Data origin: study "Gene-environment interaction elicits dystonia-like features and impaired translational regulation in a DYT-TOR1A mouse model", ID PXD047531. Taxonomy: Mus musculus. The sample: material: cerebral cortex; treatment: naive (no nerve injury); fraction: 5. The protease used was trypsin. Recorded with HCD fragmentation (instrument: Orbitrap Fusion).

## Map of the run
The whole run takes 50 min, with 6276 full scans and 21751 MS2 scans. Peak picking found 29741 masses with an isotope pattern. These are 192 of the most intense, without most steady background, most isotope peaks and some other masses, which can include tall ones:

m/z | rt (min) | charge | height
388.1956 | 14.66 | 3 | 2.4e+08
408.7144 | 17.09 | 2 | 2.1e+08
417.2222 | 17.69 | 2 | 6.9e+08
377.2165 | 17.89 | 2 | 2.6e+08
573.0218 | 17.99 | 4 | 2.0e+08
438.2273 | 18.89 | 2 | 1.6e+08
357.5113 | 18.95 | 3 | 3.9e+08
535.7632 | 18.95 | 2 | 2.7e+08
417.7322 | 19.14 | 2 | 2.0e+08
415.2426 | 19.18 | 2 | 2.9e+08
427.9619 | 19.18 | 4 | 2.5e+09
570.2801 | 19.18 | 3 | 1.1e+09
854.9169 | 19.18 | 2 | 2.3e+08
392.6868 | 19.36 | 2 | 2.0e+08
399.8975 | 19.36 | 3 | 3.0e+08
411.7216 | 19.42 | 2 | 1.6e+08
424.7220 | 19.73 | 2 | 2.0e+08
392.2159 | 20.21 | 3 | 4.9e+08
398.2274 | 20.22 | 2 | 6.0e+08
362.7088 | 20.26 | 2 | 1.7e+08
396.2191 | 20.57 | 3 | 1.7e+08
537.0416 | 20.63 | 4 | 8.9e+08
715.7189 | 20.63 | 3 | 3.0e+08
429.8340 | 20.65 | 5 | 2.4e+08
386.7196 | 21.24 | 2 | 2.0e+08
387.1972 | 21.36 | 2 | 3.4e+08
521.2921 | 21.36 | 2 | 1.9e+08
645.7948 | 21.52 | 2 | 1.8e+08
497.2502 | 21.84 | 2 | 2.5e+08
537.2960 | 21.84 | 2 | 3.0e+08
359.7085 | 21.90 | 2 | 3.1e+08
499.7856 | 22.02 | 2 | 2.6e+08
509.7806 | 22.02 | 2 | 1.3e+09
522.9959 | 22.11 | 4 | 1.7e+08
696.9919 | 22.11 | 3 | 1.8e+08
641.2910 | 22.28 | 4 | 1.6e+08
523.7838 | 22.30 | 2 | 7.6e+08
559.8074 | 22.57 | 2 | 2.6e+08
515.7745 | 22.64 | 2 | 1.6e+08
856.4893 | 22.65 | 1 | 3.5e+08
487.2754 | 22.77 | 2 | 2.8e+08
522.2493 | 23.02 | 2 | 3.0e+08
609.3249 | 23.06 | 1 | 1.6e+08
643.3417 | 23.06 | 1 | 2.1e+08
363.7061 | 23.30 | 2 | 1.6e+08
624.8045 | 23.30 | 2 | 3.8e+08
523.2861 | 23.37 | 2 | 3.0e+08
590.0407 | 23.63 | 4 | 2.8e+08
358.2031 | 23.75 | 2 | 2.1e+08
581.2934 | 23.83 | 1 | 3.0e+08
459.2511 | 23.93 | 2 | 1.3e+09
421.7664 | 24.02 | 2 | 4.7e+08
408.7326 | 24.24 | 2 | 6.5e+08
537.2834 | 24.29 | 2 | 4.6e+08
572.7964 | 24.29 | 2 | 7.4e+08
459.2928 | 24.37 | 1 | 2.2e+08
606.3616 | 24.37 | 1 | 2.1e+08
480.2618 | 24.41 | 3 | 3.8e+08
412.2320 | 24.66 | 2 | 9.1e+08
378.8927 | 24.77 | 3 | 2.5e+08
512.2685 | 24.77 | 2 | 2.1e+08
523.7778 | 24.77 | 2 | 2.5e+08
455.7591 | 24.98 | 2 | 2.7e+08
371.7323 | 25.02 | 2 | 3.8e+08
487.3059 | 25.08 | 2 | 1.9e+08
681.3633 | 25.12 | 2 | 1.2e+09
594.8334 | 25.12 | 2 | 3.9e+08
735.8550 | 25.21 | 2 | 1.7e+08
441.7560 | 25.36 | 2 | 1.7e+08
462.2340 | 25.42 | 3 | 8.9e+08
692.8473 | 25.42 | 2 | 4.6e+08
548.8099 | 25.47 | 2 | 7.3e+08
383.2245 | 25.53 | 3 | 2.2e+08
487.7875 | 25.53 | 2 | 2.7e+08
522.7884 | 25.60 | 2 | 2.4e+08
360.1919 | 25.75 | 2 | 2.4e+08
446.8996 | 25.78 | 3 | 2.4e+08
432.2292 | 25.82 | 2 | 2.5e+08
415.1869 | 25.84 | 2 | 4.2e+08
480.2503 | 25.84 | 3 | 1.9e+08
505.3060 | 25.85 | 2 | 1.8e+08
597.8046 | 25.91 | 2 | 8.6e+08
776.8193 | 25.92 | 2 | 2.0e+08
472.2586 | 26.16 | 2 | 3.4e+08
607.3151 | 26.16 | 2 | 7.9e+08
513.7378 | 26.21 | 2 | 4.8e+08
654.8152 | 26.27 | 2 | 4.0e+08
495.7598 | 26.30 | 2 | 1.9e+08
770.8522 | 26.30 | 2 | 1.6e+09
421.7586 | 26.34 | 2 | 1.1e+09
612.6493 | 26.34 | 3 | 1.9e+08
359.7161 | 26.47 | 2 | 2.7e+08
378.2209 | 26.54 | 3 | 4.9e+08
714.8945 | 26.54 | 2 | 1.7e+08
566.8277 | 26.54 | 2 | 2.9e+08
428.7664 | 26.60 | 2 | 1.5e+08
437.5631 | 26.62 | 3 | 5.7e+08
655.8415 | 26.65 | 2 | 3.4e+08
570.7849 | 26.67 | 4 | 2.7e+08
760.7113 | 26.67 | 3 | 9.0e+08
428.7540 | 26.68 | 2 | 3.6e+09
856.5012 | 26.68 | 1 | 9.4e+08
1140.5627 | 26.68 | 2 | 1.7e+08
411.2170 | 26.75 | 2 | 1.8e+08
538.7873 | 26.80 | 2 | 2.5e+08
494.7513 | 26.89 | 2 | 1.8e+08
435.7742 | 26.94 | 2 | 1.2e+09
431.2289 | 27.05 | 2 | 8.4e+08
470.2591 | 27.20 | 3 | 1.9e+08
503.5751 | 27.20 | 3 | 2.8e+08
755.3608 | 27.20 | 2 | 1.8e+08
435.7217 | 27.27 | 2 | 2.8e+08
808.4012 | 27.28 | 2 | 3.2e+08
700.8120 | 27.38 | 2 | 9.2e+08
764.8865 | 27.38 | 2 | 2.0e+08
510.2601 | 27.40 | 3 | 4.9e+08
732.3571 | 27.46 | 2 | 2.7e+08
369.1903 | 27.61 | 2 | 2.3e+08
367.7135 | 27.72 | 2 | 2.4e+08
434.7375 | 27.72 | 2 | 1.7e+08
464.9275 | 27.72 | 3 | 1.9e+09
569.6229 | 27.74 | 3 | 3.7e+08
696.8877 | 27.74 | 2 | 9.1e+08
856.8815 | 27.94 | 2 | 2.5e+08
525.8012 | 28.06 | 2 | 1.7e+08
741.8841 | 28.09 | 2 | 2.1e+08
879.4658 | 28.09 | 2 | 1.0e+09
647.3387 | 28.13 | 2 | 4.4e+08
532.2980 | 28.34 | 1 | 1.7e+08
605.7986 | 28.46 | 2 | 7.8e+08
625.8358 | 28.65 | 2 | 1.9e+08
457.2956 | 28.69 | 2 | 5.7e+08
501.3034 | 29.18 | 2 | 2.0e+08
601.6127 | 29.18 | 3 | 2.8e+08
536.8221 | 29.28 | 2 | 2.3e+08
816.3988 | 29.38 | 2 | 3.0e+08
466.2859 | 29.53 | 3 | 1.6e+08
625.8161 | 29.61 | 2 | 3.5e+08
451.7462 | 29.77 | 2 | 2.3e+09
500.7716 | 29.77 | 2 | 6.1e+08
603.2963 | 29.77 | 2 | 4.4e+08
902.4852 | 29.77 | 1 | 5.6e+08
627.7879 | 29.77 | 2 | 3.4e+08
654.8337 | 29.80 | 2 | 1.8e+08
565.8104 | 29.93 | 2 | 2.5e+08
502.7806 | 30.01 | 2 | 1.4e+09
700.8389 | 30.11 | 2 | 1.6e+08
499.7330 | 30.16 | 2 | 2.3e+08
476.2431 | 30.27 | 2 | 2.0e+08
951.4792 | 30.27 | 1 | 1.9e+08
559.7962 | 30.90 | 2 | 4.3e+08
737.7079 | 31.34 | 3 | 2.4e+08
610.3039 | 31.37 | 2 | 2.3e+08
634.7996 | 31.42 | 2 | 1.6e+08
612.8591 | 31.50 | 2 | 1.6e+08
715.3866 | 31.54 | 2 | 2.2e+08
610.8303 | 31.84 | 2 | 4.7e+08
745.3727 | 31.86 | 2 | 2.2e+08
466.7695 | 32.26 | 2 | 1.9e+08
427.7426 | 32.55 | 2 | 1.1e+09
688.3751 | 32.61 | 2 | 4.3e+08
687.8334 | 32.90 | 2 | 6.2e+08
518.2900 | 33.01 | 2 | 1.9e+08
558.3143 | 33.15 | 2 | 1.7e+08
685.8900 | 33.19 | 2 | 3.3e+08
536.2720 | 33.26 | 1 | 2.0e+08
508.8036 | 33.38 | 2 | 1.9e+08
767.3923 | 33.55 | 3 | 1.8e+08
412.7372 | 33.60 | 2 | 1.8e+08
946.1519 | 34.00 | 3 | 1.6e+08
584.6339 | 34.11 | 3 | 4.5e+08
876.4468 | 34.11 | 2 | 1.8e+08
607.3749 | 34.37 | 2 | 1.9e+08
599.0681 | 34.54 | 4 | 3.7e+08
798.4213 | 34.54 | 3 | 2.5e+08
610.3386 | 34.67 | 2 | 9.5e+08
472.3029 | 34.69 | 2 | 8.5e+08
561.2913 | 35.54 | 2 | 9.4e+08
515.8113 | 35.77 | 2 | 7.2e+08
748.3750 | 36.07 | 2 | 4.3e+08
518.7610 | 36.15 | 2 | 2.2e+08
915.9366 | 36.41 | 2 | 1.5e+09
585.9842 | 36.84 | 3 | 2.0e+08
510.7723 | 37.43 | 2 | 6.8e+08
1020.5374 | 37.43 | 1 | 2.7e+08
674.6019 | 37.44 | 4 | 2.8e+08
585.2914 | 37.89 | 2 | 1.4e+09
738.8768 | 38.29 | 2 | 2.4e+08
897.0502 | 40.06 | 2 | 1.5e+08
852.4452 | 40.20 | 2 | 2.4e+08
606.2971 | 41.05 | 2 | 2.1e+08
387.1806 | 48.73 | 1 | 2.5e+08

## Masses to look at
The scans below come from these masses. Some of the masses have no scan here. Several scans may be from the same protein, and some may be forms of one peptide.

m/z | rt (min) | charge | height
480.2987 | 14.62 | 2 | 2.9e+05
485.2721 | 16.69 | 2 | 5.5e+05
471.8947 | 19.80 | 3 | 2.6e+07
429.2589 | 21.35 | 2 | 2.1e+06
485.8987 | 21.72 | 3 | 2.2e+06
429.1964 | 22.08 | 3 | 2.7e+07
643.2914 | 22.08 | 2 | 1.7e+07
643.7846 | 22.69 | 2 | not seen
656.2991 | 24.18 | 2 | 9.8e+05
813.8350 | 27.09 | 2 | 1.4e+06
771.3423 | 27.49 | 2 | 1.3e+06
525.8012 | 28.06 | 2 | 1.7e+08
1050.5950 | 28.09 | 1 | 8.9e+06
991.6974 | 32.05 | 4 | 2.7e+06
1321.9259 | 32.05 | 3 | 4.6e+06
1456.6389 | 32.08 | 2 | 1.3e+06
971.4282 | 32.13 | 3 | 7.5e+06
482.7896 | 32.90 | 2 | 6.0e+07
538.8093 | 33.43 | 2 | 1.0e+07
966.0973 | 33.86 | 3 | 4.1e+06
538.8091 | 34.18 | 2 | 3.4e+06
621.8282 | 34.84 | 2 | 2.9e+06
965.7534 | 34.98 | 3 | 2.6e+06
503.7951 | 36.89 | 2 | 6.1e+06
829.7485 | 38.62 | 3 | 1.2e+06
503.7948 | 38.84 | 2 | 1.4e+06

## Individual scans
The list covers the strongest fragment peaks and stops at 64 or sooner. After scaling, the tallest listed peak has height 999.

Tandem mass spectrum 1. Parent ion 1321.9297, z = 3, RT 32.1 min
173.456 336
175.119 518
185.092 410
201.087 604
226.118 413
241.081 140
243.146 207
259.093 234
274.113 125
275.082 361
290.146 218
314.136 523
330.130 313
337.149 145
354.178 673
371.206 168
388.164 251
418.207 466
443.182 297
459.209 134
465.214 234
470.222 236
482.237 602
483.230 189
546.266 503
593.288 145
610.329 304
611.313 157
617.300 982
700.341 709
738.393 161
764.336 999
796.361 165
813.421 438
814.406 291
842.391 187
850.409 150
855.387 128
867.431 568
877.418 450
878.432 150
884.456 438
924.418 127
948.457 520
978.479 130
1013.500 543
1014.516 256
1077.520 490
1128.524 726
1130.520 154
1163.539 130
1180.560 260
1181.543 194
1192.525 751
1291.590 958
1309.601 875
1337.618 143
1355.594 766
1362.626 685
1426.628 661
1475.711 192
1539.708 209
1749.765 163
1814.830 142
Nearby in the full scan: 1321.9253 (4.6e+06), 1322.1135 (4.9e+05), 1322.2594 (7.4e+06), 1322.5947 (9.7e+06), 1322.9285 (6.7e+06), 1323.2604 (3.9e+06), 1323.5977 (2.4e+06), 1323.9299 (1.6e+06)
Marked peaks:
175.119,y1 +R
290.146,y2 +D
418.207,y3 +Q
546.266,y4 +Q
617.300,y5 +A
764.336,y6 +M(+15.99)
877.418,y7 +I
948.457,y8 +A
1192.525,y10 +DE
1355.594,y11 +Y
1426.628,y12 +A
1539.708,y13 +L
185.092,b2 +(+42.01)-AA
314.136,b3 +E
443.182,b4 +E
924.418,b8
1180.560,b10 +KQ
1309.601,b11 +E
700.341,y6-CH4SO
813.421,y7-CH4SO
884.456,y8-CH4SO
1013.500,y9-CH4SO
1128.524,y10-CH4SO
1362.626,y12-CH4SO
1475.711,y13-CH4SO
1163.539,b10-NH3
1291.590,b11-H2O
201.087,AE internal
226.118,PQ internal
241.081,EE-H2O internal
259.093,EE internal
275.082,NC(+57.02) internal
330.130,AEE internal
354.178,PQQ internal
388.164,NC(+57.02)L internal
470.222,PLGSD internal
482.237,PQQQ internal
610.329,PQQQK internal
738.393,PQQQKQ internal
Suggested sequence: (+42.01)-AAEEPQQQKQEPLGSDSEGVNC(+57.02)LAYDEAIM(+15.99)AQQDR
Posterior probability: 0.99

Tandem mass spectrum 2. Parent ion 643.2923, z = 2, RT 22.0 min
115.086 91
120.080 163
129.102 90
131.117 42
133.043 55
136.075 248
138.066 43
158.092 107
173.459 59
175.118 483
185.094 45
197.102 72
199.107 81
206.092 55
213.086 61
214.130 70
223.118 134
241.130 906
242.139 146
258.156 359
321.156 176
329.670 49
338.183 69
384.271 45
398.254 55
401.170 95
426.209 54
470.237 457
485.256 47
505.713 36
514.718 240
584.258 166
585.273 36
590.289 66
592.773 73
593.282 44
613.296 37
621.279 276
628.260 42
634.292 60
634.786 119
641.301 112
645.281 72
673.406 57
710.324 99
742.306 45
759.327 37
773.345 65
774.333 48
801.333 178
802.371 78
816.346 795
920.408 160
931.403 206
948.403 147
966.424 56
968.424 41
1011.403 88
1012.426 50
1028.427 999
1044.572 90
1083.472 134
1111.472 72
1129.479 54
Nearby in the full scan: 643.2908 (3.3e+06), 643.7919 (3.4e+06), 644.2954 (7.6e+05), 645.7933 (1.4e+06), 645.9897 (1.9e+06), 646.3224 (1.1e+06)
Marked peaks:
175.118,y1 +R
338.183,y2 +Y
485.256,y3 +F
645.281,y4 +C(+57.02)
759.327,y5 +N
816.346,y6 +G
1028.427,y8 +PD
514.718,y8²⁺
592.773,y9²⁺ +R
258.156,b2 +TR
470.237,b4 +PD
641.301,b6 +GN
321.156,b6²⁺
801.333,b7 +C(+57.02)
401.170,b7²⁺
948.403,b8 +F
1111.472,b9 +Y
158.092,y1-NH3
628.260,y4-NH3
742.306,y5-NH3
1011.403,y8-NH3
505.713,y8-H2O²⁺
584.258,y9-NH3²⁺
241.130,b2-NH3
920.408,a8
1083.472,a9
634.292,precursor-H2O²⁺
634.786,precursor-NH3²⁺
185.094,PD-CO internal
213.086,PD internal
426.209,RPDG internal
120.080,Imm-F
133.043,Imm-C(cam)
136.075,Imm-Y
Suggested sequence: TRPDGNC(+57.02)FYR
Posterior probability: 0.99

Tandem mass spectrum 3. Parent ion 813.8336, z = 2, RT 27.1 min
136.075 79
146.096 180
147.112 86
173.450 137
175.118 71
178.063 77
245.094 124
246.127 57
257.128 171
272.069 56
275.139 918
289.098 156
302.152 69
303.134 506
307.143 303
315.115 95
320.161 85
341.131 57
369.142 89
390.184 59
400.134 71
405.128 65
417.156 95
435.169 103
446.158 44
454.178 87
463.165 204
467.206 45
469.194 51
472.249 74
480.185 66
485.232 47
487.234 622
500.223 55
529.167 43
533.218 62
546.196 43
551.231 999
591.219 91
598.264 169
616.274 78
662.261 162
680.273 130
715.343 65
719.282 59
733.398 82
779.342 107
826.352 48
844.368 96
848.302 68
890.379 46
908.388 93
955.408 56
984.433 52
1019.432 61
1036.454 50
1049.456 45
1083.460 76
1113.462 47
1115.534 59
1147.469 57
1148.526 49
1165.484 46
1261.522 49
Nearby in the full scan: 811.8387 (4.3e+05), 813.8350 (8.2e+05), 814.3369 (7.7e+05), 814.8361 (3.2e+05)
Marked peaks:
147.112,y1 +K
307.143,y2 +C(+57.02)
454.178,y3 +M(+15.99)
551.231,y4 +P
680.273,y5 +E
779.342,y6 +V
908.388,y7 +E
303.134,b2 +(+26.02)-EF
463.165,b3 +C(+57.02)
591.219,b4 +Q
719.282,b5 +Q
487.234,y4-CH4SO
533.218,y4-H2O
616.274,y5-CH4SO
662.261,y5-H2O
715.343,y6-CH4SO
890.379,y7-H2O
1147.469,y9-NH3
275.139,a2
435.169,a3
245.094,PM(+15.99) internal
289.098,C(+57.02)Q internal
405.128,PM(+15.99)C(+57.02) internal
417.156,C(+57.02)QQ internal
485.232,QQEV internal
546.196,C(+57.02)QQE internal
Suggested sequence: (+26.02)-EFC(+57.02)QQEVEPM(+15.99)C(+57.02)K
Posterior probability: 0.90

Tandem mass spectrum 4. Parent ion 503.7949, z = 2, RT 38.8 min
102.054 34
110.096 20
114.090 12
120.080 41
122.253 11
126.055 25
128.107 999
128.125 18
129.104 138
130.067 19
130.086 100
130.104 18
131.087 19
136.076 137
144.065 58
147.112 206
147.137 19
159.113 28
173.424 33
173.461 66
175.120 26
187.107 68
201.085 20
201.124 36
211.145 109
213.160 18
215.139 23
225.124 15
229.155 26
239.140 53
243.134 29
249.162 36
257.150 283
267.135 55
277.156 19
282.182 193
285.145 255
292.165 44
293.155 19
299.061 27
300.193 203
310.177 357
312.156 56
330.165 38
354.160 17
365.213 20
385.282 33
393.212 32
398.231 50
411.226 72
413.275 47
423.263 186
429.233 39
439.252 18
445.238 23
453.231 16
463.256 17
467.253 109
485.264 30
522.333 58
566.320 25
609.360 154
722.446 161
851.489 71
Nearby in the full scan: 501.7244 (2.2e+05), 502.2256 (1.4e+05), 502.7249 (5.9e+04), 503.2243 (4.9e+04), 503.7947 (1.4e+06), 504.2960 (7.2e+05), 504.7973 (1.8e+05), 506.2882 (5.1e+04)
Marked peaks:
147.112,y1 +K
310.177,y2 +Y
423.263,y3 +L
522.333,y4 +V
609.360,y5 +S
722.446,y6 +L
851.489,y7 +E
285.145,b2 +(+42.01)-LE
398.231,b3 +L
485.264,b4 +S
129.104,y1-H2O
130.086,y1-NH3
292.165,y2-H2O
293.155,y2-NH3
267.135,b2-H2O
467.253,b4-H2O
566.320,b5-H2O
128.107,a1
257.150,a2
159.113,SV-CO internal
187.107,SV internal
201.124,LS internal
213.160,VL internal
215.139,EL-CO internal
225.124,EL-H2O internal
243.134,EL internal
249.162,LY-CO internal
277.156,LY internal
282.182,LSV-H2O internal
300.193,LSV internal
312.156,ELS-H2O internal
330.165,ELS internal
413.275,LSVL internal
429.233,ELSV internal
463.256,SVLY internal
102.054,Imm-E
136.076,Imm-Y
Suggested sequence: (+42.01)-LELSVLYK
Posterior probability: 0.90

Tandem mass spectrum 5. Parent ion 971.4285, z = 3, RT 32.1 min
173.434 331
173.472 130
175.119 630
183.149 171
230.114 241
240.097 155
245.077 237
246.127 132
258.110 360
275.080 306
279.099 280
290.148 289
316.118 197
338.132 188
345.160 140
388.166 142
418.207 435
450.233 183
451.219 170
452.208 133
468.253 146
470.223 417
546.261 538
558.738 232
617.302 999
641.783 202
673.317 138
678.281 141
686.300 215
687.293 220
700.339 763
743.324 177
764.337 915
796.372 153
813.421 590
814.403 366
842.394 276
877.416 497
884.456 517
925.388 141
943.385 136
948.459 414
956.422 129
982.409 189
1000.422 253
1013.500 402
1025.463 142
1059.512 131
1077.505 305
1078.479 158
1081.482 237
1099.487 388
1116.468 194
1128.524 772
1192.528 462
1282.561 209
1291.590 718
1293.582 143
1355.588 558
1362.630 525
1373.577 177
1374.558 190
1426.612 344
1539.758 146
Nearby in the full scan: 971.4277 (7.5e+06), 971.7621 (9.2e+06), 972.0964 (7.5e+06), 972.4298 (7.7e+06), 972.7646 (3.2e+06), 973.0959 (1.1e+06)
Relative to scan 1, the neutral mass is about 1051.50 Da lighter. The peaks in common include scan 1's y4, y5, y6, y7, y8, y10, y11 and y12.
Marked peaks:
175.119,y1 +R
290.148,y2 +D
418.207,y3 +Q
546.261,y4 +Q
617.302,y5 +A
764.337,y6 +M(+15.99)
877.416,y7 +I
948.459,y8 +A
1077.505,y9 +E
1192.528,y10 +D
1355.588,y11 +Y
1426.612,y12 +A
258.110,b2 +QE
468.253,b4 +PL
943.385,b9
1000.422,b10 +G
1099.487,b11 +V
1373.577,b13 +NC(+57.02)
700.339,y6-CH4SO
813.421,y7-CH4SO
884.456,y8-CH4SO
1013.500,y9-CH4SO
1128.524,y10-CH4SO
1291.590,y11-CH4SO
1362.630,y12-CH4SO
240.097,b2-H2O
338.132,b3-NH3
450.233,b4-H2O
451.219,b4-NH3
925.388,b9-H2O
982.409,b10-H2O
1081.482,b11-H2O
230.114,a2
245.077,DE internal
275.080,NC(+57.02) internal
279.099,YD internal
345.160,C(+57.02)LA internal
388.166,NC(+57.02)L internal
470.223,PLGSD internal
Suggested sequence: QEPLGSDSEGVNC(+57.02)LAYDEAIM(+15.99)AQQDR
Posterior probability: 0.99

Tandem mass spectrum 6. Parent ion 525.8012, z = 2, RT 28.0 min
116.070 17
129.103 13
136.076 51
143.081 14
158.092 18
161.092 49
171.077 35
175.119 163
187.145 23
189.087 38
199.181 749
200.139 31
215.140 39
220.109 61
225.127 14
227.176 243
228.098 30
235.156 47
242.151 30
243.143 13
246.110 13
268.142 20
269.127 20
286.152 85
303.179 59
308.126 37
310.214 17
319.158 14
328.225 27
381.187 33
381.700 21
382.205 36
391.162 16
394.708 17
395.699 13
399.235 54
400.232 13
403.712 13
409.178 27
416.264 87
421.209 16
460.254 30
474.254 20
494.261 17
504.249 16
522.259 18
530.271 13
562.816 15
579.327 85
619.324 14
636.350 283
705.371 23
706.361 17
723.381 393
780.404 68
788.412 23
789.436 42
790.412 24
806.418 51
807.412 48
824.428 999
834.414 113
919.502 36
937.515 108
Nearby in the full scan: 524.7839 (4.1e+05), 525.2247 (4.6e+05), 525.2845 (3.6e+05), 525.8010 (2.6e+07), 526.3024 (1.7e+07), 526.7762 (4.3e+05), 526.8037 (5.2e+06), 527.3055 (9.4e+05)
Marked peaks:
175.119,y1 +R
303.179,y2 +Q
416.264,y3 +L
579.327,y4 +Y
636.350,y5 +G
723.381,y6 +S
824.428,y7 +T
937.515,y8 +L
227.176,b2 +LL
328.225,b3 +T
158.092,y1-NH3
286.152,y2-NH3
399.235,y3-NH3
619.324,y5-NH3
705.371,y6-H2O
706.361,y6-NH3
806.418,y7-H2O
403.712,y7-H2O²⁺
919.502,y8-H2O
460.254,y8-H2O²⁺
310.214,b3-H2O
199.181,a2
161.092,TS-CO internal
171.077,TS-H2O internal
187.145,LT-CO internal
189.087,TS internal
215.140,LT internal
228.098,TSG-H2O internal
242.151,LQ internal
246.110,TSG internal
308.126,SGY internal
421.209,SGYL internal
136.076,Imm-Y
Suggested sequence: LLTSGYLQR
Posterior probability: 0.99

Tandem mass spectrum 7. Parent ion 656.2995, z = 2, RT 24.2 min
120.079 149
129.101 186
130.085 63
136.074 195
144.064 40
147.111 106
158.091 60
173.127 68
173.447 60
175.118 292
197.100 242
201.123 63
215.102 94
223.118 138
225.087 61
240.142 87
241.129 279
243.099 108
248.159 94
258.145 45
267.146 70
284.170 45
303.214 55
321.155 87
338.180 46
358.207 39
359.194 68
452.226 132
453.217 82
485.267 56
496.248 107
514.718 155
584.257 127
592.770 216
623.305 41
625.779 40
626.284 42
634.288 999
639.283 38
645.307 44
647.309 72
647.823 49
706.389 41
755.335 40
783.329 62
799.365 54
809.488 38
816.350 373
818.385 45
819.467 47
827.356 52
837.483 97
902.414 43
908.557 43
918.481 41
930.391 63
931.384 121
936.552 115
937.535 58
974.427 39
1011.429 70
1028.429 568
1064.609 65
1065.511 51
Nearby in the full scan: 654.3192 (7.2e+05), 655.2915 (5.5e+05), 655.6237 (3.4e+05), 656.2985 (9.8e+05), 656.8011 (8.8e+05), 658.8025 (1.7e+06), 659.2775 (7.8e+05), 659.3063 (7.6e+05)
Compared with scan 2, this peptide measures about 26.01 Da heavier. Shared peaks include that scan's y1, y2, y6, y8, y8²⁺ and y9²⁺. Moved by the same mass: that scan's b2 to 284.170, b4 to 496.248, b7 to 827.356, b8 to 974.427.
Marked peaks:
175.118,y1 +R
338.180,y2 +Y
816.350,y6
931.384,y7 +D
1028.429,y8 +P
514.718,y8²⁺
592.770,y9²⁺ +R
284.170,b2 +(+26.02)-TR
496.248,b4 +PD
827.356,b7 +GNC(+57.02)
974.427,b8 +F
158.091,y1-NH3
321.155,y2-NH3
584.257,y9-NH3²⁺
267.146,b2-NH3
120.079,Imm-F
136.074,Imm-Y
Suggested sequence: (+26.02)-TRPDGNC(+57.02)FYR
Posterior probability: 0.85
Close rivals: something else, probability 0.15

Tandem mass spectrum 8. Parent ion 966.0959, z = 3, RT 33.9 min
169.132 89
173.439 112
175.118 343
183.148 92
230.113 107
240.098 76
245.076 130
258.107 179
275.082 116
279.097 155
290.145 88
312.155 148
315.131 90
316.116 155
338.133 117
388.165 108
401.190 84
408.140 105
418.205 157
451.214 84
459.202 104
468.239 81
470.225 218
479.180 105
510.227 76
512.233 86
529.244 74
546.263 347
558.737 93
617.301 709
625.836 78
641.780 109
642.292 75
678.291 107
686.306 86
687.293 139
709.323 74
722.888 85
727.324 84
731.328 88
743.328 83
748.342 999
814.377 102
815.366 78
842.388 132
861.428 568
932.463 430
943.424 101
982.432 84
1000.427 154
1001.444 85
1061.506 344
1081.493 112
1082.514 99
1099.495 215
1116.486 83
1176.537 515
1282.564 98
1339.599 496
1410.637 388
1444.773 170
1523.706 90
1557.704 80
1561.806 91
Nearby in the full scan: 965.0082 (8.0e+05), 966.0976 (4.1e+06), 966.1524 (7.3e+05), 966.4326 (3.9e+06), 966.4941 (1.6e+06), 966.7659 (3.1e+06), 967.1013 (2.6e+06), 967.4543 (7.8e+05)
Against scan 5, the neutral mass is about 16.00 Da lighter. The peaks in common include scan 5's b2, b10, b11, y1, y2, y3, y4 and y5. Moved by the same mass: that scan's y6 to 748.342, y7 to 861.428, y8 to 932.463, y9 to 1061.506, y10 to 1176.537.
Marked peaks:
175.118,y1 +R
290.145,y2 +D
418.205,y3 +Q
546.263,y4 +Q
617.301,y5 +A
748.342,y6 +M
861.428,y7 +I
932.463,y8 +A
1061.506,y9 +E
1176.537,y10 +D
1339.599,y11 +Y
1410.637,y12 +A
1523.706,y13 +L
842.388,y14²⁺ +C(+57.02)
258.107,b2 +QE
468.239,b4 +PL
727.324,b7 +GSD
1000.427,b10 +SEG
1099.495,b11 +V
1557.704,b15
529.244,y4-NH3
731.328,y6-NH3
240.098,b2-H2O
338.133,b3-NH3
451.214,b4-NH3
709.323,b7-H2O
1081.493,b11-H2O
230.113,a2
245.076,DE internal
275.082,NC(+57.02) internal
279.097,YD internal
316.116,DEA internal
388.165,NC(+57.02)L internal
408.140,YDE internal
459.202,NC(+57.02)LA internal
470.225,PLGSD internal
479.180,AYDE internal
Suggested sequence: QEPLGSDSEGVNC(+57.02)LAYDEAIMAQQDR
Posterior probability: 0.99

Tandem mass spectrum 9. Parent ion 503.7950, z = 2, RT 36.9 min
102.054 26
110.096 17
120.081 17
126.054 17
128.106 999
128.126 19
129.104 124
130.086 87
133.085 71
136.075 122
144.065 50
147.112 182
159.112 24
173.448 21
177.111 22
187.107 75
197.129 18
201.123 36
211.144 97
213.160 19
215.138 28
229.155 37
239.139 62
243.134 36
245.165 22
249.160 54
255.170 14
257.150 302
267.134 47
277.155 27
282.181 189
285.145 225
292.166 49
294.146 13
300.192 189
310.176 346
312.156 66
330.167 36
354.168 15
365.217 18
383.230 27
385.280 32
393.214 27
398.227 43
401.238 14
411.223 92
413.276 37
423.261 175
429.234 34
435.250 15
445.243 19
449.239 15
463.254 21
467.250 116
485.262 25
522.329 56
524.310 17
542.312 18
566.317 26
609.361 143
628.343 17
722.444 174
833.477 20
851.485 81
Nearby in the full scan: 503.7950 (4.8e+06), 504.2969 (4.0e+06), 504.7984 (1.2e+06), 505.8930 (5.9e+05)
The same precursor as scan 4, but 2 min earlier. The peaks in common include that scan's b4, y1, y2, y3, y4, y5, y6 and y7.
Marked peaks:
147.112,y1 +K
310.176,y2 +Y
423.261,y3 +L
522.329,y4 +V
609.361,y5 +S
722.444,y6 +L
851.485,y7 +E
285.145,b2 +(+42.01)-LE
398.227,b3 +L
485.262,b4 +S
129.104,y1-H2O
130.086,y1-NH3
292.166,y2-H2O
833.477,y7-H2O
267.134,b2-H2O
467.250,b4-H2O
566.317,b5-H2O
128.106,a1
257.150,a2
159.112,SV-CO internal
187.107,SV internal
201.123,LS internal
213.160,VL internal
215.138,EL-CO internal
243.134,EL internal
249.160,LY-CO internal
277.155,LY internal
282.181,LSV-H2O internal
300.192,LSV internal
312.156,ELS-H2O internal
330.167,ELS internal
413.276,LSVL internal
429.234,ELSV internal
463.254,SVLY internal
102.054,Imm-E
136.075,Imm-Y
Suggested sequence: (+42.01)-LELSVLYK
Posterior probability: 0.85
Close rivals: something else, probability 0.15

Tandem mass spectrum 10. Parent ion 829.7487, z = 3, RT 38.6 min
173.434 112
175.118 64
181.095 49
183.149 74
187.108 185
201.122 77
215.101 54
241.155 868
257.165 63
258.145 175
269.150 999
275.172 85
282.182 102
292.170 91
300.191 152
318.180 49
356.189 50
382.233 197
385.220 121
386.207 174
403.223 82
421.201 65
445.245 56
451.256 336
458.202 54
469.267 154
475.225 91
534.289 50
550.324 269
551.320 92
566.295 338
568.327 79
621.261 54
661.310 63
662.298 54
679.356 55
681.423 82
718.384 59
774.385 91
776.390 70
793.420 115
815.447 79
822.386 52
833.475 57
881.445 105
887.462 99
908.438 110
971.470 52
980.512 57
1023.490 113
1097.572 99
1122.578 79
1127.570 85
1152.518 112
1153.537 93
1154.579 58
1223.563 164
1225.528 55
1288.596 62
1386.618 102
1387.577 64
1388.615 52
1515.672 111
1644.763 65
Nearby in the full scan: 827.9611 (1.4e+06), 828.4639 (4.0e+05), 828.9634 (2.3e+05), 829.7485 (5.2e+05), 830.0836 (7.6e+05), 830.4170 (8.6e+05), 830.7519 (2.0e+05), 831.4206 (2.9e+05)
Marked peaks:
275.172,y2 +QK
403.223,y3 +Q
566.295,y4 +Y
793.420,y6 +NI
908.438,y7 +D
1023.490,y8 +D
1152.518,y9 +E
1223.563,y10 +A
1386.618,y11 +Y
1515.672,y12 +E
822.386,y13²⁺ +K
269.150,b2 +(+26.02)-LE
382.233,b3 +L
469.267,b4 +S
568.327,b5 +V
681.423,b6 +L
551.320,b9²⁺ +YKE
258.145,y2-NH3
385.220,y3-H2O
386.207,y3-NH3
776.390,y6-NH3
451.256,b4-H2O
550.324,b5-H2O
241.155,a2
187.108,SV internal
201.122,LS internal
282.182,LSV-H2O internal
300.191,LSV internal
534.289,LYKE internal
Suggested sequence: (+26.02)-LELSVLYKEYAEDDNIYQQK
Posterior probability: 0.90

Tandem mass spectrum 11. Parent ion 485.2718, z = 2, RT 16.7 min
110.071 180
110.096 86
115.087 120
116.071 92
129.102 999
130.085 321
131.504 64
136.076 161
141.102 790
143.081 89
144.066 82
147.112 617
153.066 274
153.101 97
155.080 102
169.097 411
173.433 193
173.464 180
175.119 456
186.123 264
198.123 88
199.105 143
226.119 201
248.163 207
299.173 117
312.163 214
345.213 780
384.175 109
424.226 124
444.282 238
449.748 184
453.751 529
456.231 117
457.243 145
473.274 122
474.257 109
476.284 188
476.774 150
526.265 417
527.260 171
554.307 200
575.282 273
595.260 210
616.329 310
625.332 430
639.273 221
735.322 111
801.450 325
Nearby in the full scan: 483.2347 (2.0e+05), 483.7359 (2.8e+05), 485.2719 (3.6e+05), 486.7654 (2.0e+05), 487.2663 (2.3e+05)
Marked peaks:
147.112,y1 +K
248.163,y2 +T
345.213,y3 +P
444.282,y4 +V
616.329,y6 +GD
801.450,y8 +GK
169.097,b2 +(+26.02)-AA
226.119,b3 +G
526.265,b6 +KGD
625.332,b7 +V
129.102,y1-H2O
130.085,y1-NH3
141.102,a2
198.123,a3
186.123,GK internal
Suggested sequence: (+26.02)-AAGKGDVPTK
Posterior probability: 0.80
Close rivals: something else, probability 0.20

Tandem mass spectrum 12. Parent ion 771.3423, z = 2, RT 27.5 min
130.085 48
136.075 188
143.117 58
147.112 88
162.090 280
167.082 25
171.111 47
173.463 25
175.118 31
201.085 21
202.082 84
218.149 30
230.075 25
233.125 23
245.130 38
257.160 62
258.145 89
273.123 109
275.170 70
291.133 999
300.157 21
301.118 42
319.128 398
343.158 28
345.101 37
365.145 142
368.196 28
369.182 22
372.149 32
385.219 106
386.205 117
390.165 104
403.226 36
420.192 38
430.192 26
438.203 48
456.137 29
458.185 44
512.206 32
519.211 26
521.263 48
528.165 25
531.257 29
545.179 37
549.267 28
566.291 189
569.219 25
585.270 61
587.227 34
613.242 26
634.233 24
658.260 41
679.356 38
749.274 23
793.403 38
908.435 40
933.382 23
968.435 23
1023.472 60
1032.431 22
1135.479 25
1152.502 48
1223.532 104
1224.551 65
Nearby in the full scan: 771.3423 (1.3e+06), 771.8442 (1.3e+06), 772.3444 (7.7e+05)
Relative to scan 10, this peptide measures about 945.55 Da lighter. Shared peaks include that scan's y2, y3, y4, y7, y8 and y9.
Marked peaks:
147.112,y1 +K
275.170,y2 +Q
403.226,y3 +Q
566.291,y4 +Y
908.435,y7 +DNI
1023.472,y8 +D
1152.502,y9 +E
1223.532,y10 +A
319.128,b2 +(+26.02)-EY
390.165,b3 +A
519.211,b4 +E
634.233,b5 +D
130.085,y1-NH3
257.160,y2-H2O
258.145,y2-NH3
385.219,y3-H2O
386.205,y3-NH3
549.267,y4-NH3
1135.479,y9-NH3
301.118,b2-H2O
372.149,b3-H2O
291.133,a2
201.085,AE internal
202.082,DN-CO internal
230.075,DN internal
343.158,DNI internal
345.101,DDN internal
458.185,DDNI internal
136.075,Imm-Y
Suggested sequence: (+26.02)-EYAEDDNIYQQK
Posterior probability: 0.85
Close rivals: something else, probability 0.15

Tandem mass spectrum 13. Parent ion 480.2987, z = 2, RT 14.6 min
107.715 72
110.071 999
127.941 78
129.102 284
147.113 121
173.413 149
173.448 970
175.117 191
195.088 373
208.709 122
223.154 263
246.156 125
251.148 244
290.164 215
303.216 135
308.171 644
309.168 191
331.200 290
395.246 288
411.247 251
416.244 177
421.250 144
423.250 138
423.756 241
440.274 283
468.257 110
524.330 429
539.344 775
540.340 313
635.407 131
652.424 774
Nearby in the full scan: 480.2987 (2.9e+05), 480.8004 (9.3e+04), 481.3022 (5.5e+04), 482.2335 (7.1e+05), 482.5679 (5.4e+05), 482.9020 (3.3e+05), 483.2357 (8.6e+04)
Marked peaks:
147.113,y1 +K
303.216,y2 +R
440.274,y3 +H
539.344,y4 +V
652.424,y5 +L
395.246,y6²⁺ +H
423.756,y7²⁺ +G
308.171,b3 +LGH
421.250,b4 +L
129.102,y1-H2O
423.250,y3-NH3
635.407,y5-NH3
290.164,b3-H2O
195.088,GH internal
223.154,HL-CO internal
251.148,HL internal
110.071,Imm-H
Suggested sequence: LGHLVHRK
Posterior probability: 0.99

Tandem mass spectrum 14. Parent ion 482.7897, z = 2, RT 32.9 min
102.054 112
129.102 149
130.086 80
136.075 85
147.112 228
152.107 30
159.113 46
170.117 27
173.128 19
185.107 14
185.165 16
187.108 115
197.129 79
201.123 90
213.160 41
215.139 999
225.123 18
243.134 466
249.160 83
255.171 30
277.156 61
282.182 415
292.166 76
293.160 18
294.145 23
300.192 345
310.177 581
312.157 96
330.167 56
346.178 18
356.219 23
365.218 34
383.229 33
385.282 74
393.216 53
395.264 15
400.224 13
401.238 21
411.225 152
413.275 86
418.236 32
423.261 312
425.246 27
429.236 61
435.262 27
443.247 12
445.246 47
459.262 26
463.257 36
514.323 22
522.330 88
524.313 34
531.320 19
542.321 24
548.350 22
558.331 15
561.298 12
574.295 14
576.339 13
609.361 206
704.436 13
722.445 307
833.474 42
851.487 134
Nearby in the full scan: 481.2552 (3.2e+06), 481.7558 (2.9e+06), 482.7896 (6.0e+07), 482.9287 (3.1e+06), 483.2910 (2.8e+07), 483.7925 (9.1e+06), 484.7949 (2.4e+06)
Compared with scan 4, the neutral mass is about 42.01 Da lighter. Recurring here: that scan's y1, y2, y3, y4, y5, y6 and y7. Shifted by that mass: scan 4's b2 to 243.134, b3 to 356.219, b4 to 443.247.
Marked peaks:
147.112,y1 +K
310.177,y2 +Y
423.261,y3 +L
522.330,y4 +V
609.361,y5 +S
722.445,y6 +L
851.487,y7 +E
243.134,b2 +LE
356.219,b3 +L
443.247,b4 +S
542.321,b5 +V
129.102,y1-H2O
130.086,y1-NH3
292.166,y2-H2O
704.436,y6-H2O
833.474,y7-H2O
225.123,b2-H2O
524.313,b5-H2O
215.139,a2
514.323,a5
159.113,SV-CO internal
173.128,LS-CO internal
185.165,VL-CO internal
187.108,SV internal
201.123,LS internal
213.160,VL internal
249.160,LY-CO internal
277.156,LY internal
282.182,LSV-H2O internal
300.192,LSV internal
312.157,ELS-H2O internal
330.167,ELS internal
413.275,LSVL internal
429.236,ELSV internal
463.257,SVLY internal
102.054,Imm-E
136.075,Imm-Y
Suggested sequence: LELSVLYK
Posterior probability: 0.99

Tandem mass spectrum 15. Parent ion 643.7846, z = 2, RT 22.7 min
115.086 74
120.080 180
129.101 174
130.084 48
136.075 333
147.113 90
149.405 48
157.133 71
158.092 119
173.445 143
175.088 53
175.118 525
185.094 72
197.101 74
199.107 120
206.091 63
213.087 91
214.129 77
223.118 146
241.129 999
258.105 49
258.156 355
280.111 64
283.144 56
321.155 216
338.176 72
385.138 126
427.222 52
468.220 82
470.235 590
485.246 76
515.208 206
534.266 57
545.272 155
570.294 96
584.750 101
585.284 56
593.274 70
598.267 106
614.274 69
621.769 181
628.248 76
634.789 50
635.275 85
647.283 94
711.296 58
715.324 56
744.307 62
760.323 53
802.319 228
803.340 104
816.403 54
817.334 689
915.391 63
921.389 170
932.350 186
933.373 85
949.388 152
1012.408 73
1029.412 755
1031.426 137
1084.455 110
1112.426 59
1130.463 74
Against scan 2, the neutral mass is about 0.98 Da heavier. Recurring here: that scan's b2, b4, y1, y2 and y3. Shifted by that mass: scan 2's b7 to 802.319, b8 to 949.388, y5 to 760.323, y6 to 817.334, y8 to 1029.412.
Marked peaks:
175.118,y1 +R
338.176,y2 +Y
485.246,y3 +F
760.323,y5 +N(+0.98)C(+57.02)
817.334,y6 +G
932.350,y7 +D
1029.412,y8 +P
515.208,y8²⁺
258.156,b2 +TR
470.235,b4 +PD
802.319,b7 +GN(+0.98)C(+57.02)
949.388,b8 +F
1112.426,b9 +Y
158.092,y1-NH3
321.155,y2-NH3
468.220,y3-NH3
628.248,y4-NH3
584.750,y9-NH3²⁺
241.129,b2-NH3
921.389,a8
1084.455,a9
634.789,precursor-H2O²⁺
635.275,precursor-NH3²⁺
185.094,PD-CO internal
213.087,PD internal
385.138,PDGN(+0.98) internal
120.080,Imm-F
136.075,Imm-Y
Suggested sequence: TRPDGN(+0.98)C(+57.02)FYR
Posterior probability: 0.85
Close rivals: something else, probability 0.15

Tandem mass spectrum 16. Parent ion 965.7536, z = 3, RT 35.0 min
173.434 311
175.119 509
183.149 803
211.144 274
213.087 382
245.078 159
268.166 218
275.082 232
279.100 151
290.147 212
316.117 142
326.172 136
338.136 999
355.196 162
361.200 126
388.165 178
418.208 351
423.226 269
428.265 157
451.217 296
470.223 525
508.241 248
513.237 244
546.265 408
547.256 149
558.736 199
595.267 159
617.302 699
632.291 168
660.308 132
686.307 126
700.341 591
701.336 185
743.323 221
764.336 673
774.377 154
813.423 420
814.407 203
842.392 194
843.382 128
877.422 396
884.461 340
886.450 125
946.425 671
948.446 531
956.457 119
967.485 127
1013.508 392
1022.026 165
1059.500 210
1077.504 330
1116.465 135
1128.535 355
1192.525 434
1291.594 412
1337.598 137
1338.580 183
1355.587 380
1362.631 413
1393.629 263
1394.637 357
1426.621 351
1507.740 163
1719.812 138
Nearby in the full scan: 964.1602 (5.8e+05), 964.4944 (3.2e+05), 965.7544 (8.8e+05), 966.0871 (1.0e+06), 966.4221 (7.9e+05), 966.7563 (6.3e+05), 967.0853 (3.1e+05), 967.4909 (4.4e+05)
Relative to scan 5, this peptide measures about 17.02 Da lighter. Recurring here: scan 5's y5, y6, y7, y8, y9, y10, y11 and y12. Moved by the same mass: that scan's b4 to 451.217.
Marked peaks:
175.119,y1 +R
290.147,y2 +D
418.208,y3 +Q
546.265,y4 +Q
617.302,y5 +A
764.336,y6 +M(+15.99)
877.422,y7 +I
948.446,y8 +A
1077.504,y9 +E
1192.525,y10 +D
1355.587,y11 +Y
1426.621,y12 +A
338.136,b3 +(-17.03)-QEP
451.217,b4 +L
508.241,b5 +G
595.267,b6 +S
700.341,y6-CH4SO
813.423,y7-CH4SO
884.461,y8-CH4SO
1013.508,y9-CH4SO
1059.500,y9-H2O
1128.535,y10-CH4SO
1291.594,y11-CH4SO
1337.598,y11-H2O
1338.580,y11-NH3
1362.631,y12-CH4SO
213.087,a2
423.226,a4
183.149,PL-CO internal
211.144,PL internal
245.078,DE internal
268.166,PLG internal
275.082,NC(+57.02) internal
279.100,YD internal
316.117,DEA internal
355.196,PLGS internal
388.165,NC(+57.02)L internal
470.223,PLGSD internal
Suggested sequence: (-17.03)-QEPLGSDSEGVNC(+57.02)LAYDEAIM(+15.99)AQQDR
Posterior probability: 0.99

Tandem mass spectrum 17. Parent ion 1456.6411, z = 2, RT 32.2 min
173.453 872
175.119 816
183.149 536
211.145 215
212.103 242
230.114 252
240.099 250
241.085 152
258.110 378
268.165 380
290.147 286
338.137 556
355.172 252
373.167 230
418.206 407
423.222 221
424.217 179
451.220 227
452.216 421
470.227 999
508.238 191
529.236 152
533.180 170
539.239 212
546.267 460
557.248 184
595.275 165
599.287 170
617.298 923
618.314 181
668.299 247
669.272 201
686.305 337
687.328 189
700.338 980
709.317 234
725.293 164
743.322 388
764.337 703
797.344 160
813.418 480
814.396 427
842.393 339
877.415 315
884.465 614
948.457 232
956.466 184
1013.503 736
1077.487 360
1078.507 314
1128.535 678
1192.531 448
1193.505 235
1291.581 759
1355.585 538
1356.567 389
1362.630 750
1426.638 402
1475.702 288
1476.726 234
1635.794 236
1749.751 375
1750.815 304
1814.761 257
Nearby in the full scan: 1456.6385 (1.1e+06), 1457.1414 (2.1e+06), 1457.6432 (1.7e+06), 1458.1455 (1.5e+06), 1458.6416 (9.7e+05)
The same neutral mass as scan 5, in a different charge state and at about the same time. The peaks in common include that scan's y5, y6, y7, y8, y9, y10, y11 and y12.
Marked peaks:
175.119,y1 +R
290.147,y2 +D
418.206,y3 +Q
546.267,y4 +Q
617.298,y5 +A
764.337,y6 +M(+15.99)
877.415,y7 +I
948.457,y8 +A
1077.487,y9 +E
1192.531,y10 +D
1355.585,y11 +Y
1426.638,y12 +A
258.110,b2 +QE
529.236,y4-NH3
599.287,y5-H2O
700.338,y6-CH4SO
813.418,y7-CH4SO
884.465,y8-CH4SO
1013.503,y9-CH4SO
1128.535,y10-CH4SO
1362.630,y12-CH4SO
240.099,b2-H2O
241.085,b2-NH3
338.137,b3-NH3
451.220,b4-NH3
508.238,b5-NH3
595.275,b6-NH3
709.317,b7-H2O
797.344,b8-NH3
230.114,a2
268.165,PLG internal
470.227,PLGSD internal
Suggested sequence: QEPLGSDSEGVNC(+57.02)LAYDEAIM(+15.99)AQQDR
Posterior probability: 0.99

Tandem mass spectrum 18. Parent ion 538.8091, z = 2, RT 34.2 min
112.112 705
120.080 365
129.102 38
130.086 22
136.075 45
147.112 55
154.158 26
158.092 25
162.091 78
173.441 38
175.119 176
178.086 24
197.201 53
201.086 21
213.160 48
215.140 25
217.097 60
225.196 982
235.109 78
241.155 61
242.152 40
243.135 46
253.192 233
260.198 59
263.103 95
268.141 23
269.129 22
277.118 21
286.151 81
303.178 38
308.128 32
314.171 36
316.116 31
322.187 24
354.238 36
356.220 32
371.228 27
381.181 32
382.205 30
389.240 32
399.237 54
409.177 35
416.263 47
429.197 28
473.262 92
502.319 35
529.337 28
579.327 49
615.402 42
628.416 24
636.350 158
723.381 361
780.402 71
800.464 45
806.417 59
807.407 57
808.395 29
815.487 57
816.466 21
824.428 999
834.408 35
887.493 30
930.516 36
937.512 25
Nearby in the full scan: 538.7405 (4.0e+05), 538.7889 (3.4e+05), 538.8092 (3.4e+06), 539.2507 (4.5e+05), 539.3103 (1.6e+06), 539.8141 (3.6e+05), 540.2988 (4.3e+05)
Compared with scan 6, the neutral mass is about 26.02 Da heavier. Recurring here: scan 6's y1, y2, y3, y4, y5, y6, y7 and y8. Shifted by that mass: scan 6's b2 to 253.192, b3 to 354.238.
Marked peaks:
175.119,y1 +R
303.178,y2 +Q
416.263,y3 +L
579.327,y4 +Y
636.350,y5 +G
723.381,y6 +S
824.428,y7 +T
937.512,y8 +L
253.192,b2 +(+26.02)-LL
354.238,b3 +T
158.092,y1-NH3
286.151,y2-NH3
399.237,y3-NH3
806.417,y7-H2O
807.407,y7-NH3
112.112,a1
225.196,a2
215.140,LT internal
242.152,LQ internal
308.128,SGY internal
136.075,Imm-Y
Suggested sequence: (+26.02)-LLTSGYLQR
Posterior probability: 0.85
Close rivals: something else, probability 0.15

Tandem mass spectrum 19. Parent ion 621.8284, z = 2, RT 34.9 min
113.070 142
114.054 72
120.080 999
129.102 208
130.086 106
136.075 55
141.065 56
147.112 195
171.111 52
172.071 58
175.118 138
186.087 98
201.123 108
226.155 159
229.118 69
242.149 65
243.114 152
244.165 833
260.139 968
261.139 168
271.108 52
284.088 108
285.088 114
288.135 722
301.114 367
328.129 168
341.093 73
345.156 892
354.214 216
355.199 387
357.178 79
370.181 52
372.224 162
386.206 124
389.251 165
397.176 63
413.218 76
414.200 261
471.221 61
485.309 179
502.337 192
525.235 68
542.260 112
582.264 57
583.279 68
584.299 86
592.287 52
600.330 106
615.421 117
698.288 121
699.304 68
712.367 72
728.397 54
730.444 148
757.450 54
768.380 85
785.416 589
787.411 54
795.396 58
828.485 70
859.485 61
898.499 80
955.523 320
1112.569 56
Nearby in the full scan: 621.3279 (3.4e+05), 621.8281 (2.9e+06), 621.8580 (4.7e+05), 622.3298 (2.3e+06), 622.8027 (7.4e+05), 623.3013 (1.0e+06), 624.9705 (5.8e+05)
Marked peaks:
147.112,y1 +K
244.165,y2 +P
372.224,y3 +Q
485.309,y4 +I
600.330,y5 +D
728.397,y6 +Q
785.416,y7 +G
898.499,y8 +I
955.523,y9 +G
141.065,b1 +(+26.02)-N
288.135,b2 +F
345.156,b3 +G
129.102,y1-H2O
130.086,y1-NH3
226.155,y2-H2O
354.214,y3-H2O
355.199,y3-NH3
271.108,b2-NH3
328.129,b3-NH3
113.070,a1
260.139,a2
171.111,GI internal
186.087,GQ internal
201.123,DI-CO internal
229.118,DI internal
242.149,IQ internal
301.114,GQD internal
357.178,QDI internal
414.200,IGQD internal
120.080,Imm-F
Suggested sequence: (+26.02)-NFGIGQDIQPK
Posterior probability: 0.80
Close rivals: something else, probability 0.20

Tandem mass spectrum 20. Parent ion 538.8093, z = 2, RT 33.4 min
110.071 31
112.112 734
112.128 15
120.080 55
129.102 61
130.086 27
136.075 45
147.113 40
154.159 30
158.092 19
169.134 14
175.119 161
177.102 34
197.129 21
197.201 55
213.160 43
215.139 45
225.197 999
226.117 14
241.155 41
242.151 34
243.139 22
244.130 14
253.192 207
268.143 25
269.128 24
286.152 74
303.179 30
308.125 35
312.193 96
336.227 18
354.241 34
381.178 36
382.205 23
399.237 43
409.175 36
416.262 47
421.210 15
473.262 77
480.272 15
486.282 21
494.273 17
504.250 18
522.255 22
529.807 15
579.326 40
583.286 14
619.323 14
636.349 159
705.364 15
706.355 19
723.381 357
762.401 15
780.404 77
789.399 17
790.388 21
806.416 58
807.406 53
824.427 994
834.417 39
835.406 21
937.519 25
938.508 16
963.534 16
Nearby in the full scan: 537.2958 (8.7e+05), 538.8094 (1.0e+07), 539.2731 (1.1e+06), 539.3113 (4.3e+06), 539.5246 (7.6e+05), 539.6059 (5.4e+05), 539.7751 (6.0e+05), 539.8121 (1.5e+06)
The same precursor as scan 18. The peaks in common include scan 18's y1, y2, y3, y4, y5, y6, y7 and y8.
Marked peaks:
175.119,y1 +R
303.179,y2 +Q
416.262,y3 +L
579.326,y4 +Y
636.349,y5 +G
723.381,y6 +S
824.427,y7 +T
937.519,y8 +L
253.192,b2 +(+26.02)-LL
354.241,b3 +T
158.092,y1-NH3
286.152,y2-NH3
399.237,y3-NH3
619.323,y5-NH3
705.364,y6-H2O
706.355,y6-NH3
806.416,y7-H2O
807.406,y7-NH3
336.227,b3-H2O
112.112,a1
225.197,a2
529.807,precursor-H2O²⁺
197.129,LT-H2O internal
215.139,LT internal
242.151,LQ internal
308.125,SGY internal
409.175,TSGY internal
421.210,SGYL internal
136.075,Imm-Y
Suggested sequence: (+26.02)-LLTSGYLQR
Posterior probability: 0.85
Close rivals: something else, probability 0.15

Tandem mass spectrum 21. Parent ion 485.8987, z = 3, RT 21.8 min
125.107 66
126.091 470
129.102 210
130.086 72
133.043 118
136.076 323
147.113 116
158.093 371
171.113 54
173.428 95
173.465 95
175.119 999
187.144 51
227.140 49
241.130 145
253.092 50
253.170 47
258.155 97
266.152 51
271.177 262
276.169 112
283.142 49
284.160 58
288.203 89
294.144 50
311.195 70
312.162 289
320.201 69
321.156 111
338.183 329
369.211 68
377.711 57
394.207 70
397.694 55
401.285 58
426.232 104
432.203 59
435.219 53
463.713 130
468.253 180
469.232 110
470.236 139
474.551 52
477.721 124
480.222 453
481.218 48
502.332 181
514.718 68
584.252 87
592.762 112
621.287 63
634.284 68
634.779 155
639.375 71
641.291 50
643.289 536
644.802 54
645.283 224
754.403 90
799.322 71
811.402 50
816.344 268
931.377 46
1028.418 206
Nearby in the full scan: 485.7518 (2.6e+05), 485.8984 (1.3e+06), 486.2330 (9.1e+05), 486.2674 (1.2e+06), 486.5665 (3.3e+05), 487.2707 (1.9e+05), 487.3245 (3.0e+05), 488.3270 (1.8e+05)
Against scan 2, the neutral mass is about 170.10 Da heavier. Shared peaks include that scan's y1, y2, y4, y6, y8, y8²⁺ and y9²⁺. Shifted by that mass: scan 2's b6 to 811.402 (b7 here).
Marked peaks:
175.119,y1 +R
338.183,y2 +Y
645.283,y4 +C(+57.02)F
816.344,y6 +GN
931.377,y7 +D
1028.418,y8 +P
514.718,y8²⁺
592.762,y9²⁺ +R
643.289,y10²⁺ +T
171.113,b1 +(+42.01)-K
811.402,b7
641.291,b10²⁺ +C(+57.02)FY
158.093,y1-NH3
321.156,y2-NH3
799.322,y6-NH3
584.252,y9-NH3²⁺
634.284,y10-H2O²⁺
634.779,y10-NH3²⁺
312.162,b5-NH3²⁺
397.694,b7-NH3²⁺
480.222,precursor-NH3³⁺
258.155,TR internal
470.236,TRPD internal
133.043,Imm-C(cam)
136.076,Imm-Y
Suggested sequence: (+42.01)-KTRPDGNC(+57.02)FYR
Posterior probability: 0.90
Close rivals: K(+42.01)TRPDGNC(+57.02)FYR, probability 0.05

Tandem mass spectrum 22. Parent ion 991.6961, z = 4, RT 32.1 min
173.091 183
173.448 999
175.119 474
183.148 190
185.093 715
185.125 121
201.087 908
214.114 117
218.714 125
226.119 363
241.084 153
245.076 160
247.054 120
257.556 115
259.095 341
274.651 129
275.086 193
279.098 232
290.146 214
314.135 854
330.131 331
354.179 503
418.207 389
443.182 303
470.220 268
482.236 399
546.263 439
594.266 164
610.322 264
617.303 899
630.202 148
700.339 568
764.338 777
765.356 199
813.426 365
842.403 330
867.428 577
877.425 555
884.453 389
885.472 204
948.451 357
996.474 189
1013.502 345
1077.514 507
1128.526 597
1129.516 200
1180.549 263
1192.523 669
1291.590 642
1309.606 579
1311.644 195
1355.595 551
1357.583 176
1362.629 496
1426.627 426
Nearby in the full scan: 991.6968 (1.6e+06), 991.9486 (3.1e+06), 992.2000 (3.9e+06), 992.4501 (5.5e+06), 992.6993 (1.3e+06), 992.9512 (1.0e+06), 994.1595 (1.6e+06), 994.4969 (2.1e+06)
The same neutral mass as scan 1, in a different charge state and at about the same time. The peaks in common include that scan's y4, y5, y6, y7, y8, y10, y11 and y12.
Marked peaks:
175.119,y1 +R
290.146,y2 +D
418.207,y3 +Q
546.263,y4 +Q
617.303,y5 +A
764.338,y6 +M(+15.99)
877.425,y7 +I
948.451,y8 +A
1077.514,y9 +E
1192.523,y10 +D
1355.595,y11 +Y
1426.627,y12 +A
185.093,b2 +(+42.01)-AA
314.135,b3 +E
443.182,b4 +E
1180.549,b10
1309.606,b11 +E
700.339,y6-CH4SO
813.426,y7-CH4SO
1013.502,y9-CH4SO
1128.526,y10-CH4SO
1362.629,y12-CH4SO
1291.590,b11-H2O
173.091,AE-CO internal
201.087,AE internal
226.119,PQ internal
241.084,EE-H2O internal
245.076,DE internal
259.095,EE internal
279.098,YD internal
330.131,AEE internal
354.179,PQQ internal
482.236,PQQQ internal
Suggested sequence: (+42.01)-AAEEPQQQKQEPLGSDSEGVNC(+57.02)LAYDEAIM(+15.99)AQQDR
Posterior probability: 0.80
Close rivals: something else, probability 0.20

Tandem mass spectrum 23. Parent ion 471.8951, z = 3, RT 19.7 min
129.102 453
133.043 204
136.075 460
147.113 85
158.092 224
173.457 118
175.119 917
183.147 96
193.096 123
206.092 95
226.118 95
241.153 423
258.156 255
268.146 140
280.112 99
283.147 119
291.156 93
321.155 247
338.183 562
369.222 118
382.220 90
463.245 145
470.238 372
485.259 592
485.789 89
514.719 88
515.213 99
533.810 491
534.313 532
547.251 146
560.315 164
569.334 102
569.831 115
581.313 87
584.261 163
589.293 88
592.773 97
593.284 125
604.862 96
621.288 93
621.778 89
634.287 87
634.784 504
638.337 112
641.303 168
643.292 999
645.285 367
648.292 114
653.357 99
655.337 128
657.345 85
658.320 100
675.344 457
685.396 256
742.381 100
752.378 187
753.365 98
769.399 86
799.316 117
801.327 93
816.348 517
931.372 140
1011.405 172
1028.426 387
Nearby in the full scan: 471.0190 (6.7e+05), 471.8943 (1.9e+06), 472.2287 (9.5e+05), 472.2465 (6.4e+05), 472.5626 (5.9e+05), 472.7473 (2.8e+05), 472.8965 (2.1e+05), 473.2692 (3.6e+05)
Compared with scan 21, the neutral mass is about 42.01 Da lighter. Recurring here: that scan's y2, y4, y6, y7, y8, y8²⁺, y9²⁺ and y10²⁺. Shifted by that mass: scan 21's b7 to 769.399.
Marked peaks:
175.119,y1 +R
338.183,y2 +Y
485.259,y3 +F
645.285,y4 +C(+57.02)
816.348,y6 +GN
931.372,y7 +D
1028.426,y8 +P
514.719,y8²⁺
592.773,y9²⁺ +R
643.292,y10²⁺ +T
769.399,b7
158.092,y1-NH3
321.155,y2-NH3
799.316,y6-NH3
1011.405,y8-NH3
584.261,y9-NH3²⁺
634.287,y10-H2O²⁺
634.784,y10-NH3²⁺
369.222,b3-NH3
581.313,b5-NH3
291.156,b5-NH3²⁺
638.337,b6-NH3
752.378,b7-NH3
258.156,TR internal
470.238,TRPD internal
133.043,Imm-C(cam)
136.075,Imm-Y
Suggested sequence: KTRPDGNC(+57.02)FYR
Posterior probability: 0.99

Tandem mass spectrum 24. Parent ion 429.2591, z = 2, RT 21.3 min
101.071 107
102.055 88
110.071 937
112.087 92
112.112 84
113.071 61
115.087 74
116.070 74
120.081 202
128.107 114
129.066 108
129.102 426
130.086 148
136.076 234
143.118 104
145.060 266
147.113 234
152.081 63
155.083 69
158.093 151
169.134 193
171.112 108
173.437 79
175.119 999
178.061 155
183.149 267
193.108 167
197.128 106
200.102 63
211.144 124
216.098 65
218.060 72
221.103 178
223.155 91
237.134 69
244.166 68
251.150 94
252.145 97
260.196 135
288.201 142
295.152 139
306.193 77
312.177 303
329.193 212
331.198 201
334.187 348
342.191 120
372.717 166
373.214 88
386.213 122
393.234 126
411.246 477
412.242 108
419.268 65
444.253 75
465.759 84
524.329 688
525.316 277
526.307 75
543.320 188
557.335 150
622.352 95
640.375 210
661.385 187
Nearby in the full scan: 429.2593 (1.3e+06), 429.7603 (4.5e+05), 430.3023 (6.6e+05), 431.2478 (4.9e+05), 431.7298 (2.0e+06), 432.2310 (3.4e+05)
Marked peaks:
175.119,y1 +R
312.177,y2 +H
411.246,y3 +V
524.329,y4 +L
661.385,y5 +H
331.198,y5²⁺
197.128,b2 +(+26.02)-LG
334.187,b3 +H
158.093,y1-NH3
295.152,y2-NH3
393.234,y3-H2O
112.112,a1
169.134,a2
306.193,a3
223.155,HL-CO internal
237.134,VH internal
251.150,HL internal
110.071,Imm-H
112.087,Imm-R-NH3
Suggested sequence: (+26.02)-LGHLVHR
Posterior probability: 0.85
Close rivals: something else, probability 0.15

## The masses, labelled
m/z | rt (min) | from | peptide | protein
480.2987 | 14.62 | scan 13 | LGHLVHRK | Rpl7a
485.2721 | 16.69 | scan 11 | (+26.02)-AAGKGDVPTK (uncertain) | Rpl7a, if the peptide is right
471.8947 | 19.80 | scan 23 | KTRPDGNC(+57.02)FYR | Otub1
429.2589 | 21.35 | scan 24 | (+26.02)-LGHLVHR | Rpl7a
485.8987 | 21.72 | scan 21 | (+42.01)-KTRPDGNC(+57.02)FYR (site uncertain) | Otub1
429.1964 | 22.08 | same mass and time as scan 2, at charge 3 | TRPDGNC(+57.02)FYR | Otub1
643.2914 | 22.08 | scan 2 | TRPDGNC(+57.02)FYR | Otub1
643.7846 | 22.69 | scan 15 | TRPDGN(+0.98)C(+57.02)FYR | Otub1
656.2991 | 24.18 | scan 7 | (+26.02)-TRPDGNC(+57.02)FYR | Otub1
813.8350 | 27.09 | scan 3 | (+26.02)-EFC(+57.02)QQEVEPM(+15.99)C(+57.02)K | Otub1
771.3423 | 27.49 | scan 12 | (+26.02)-EYAEDDNIYQQK | Otub1
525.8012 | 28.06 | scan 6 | LLTSGYLQR | Otub1
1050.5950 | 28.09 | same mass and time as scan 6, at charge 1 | LLTSGYLQR | Otub1
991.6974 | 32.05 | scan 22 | (+42.01)-AAEEPQQQKQEPLGSDSEGVNC(+57.02)LAYDEAIM(+15.99)AQQDR (uncertain) | Otub1, if the peptide is right
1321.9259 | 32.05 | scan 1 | (+42.01)-AAEEPQQQKQEPLGSDSEGVNC(+57.02)LAYDEAIM(+15.99)AQQDR | Otub1
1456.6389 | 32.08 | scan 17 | QEPLGSDSEGVNC(+57.02)LAYDEAIM(+15.99)AQQDR | Otub1
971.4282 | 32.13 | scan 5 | QEPLGSDSEGVNC(+57.02)LAYDEAIM(+15.99)AQQDR | Otub1
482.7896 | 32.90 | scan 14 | LELSVLYK | Otub1
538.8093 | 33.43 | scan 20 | (+26.02)-LLTSGYLQR | Otub1
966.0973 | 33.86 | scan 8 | QEPLGSDSEGVNC(+57.02)LAYDEAIMAQQDR | Otub1
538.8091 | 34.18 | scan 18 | (+26.02)-LLTSGYLQR | Otub1
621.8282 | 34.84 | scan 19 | (+26.02)-NFGIGQDIQPK (uncertain) | Rpl7a, if the peptide is right
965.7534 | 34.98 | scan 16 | (-17.03)-QEPLGSDSEGVNC(+57.02)LAYDEAIM(+15.99)AQQDR | Otub1
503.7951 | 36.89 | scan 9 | (+42.01)-LELSVLYK | Otub1
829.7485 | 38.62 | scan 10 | (+26.02)-LELSVLYKEYAEDDNIYQQK | Otub1
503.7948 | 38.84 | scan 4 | (+42.01)-LELSVLYK | Otub1

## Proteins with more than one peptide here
- Scans 1, 2, 3, 4, 5, 6, 7, 8, 9, 10, 12, 14, 15, 16, 17, 18, 20, 21 and 23: 9 peptides of Ubiquitin thioesterase OTUB1 (Otub1, Q7TQI3). These scans cover residues 2-36, 52-71, 84-94, 177-185 and 202-213 of its 271 residues. Scan 22 may belong here too.
- Scans 13 and 24: 2 peptides of Large ribosomal subunit protein eL8 (Rpl7a, P12970). These scans cover residues 190-197 of its 266 residues. Scans 11 and 19 may belong here too.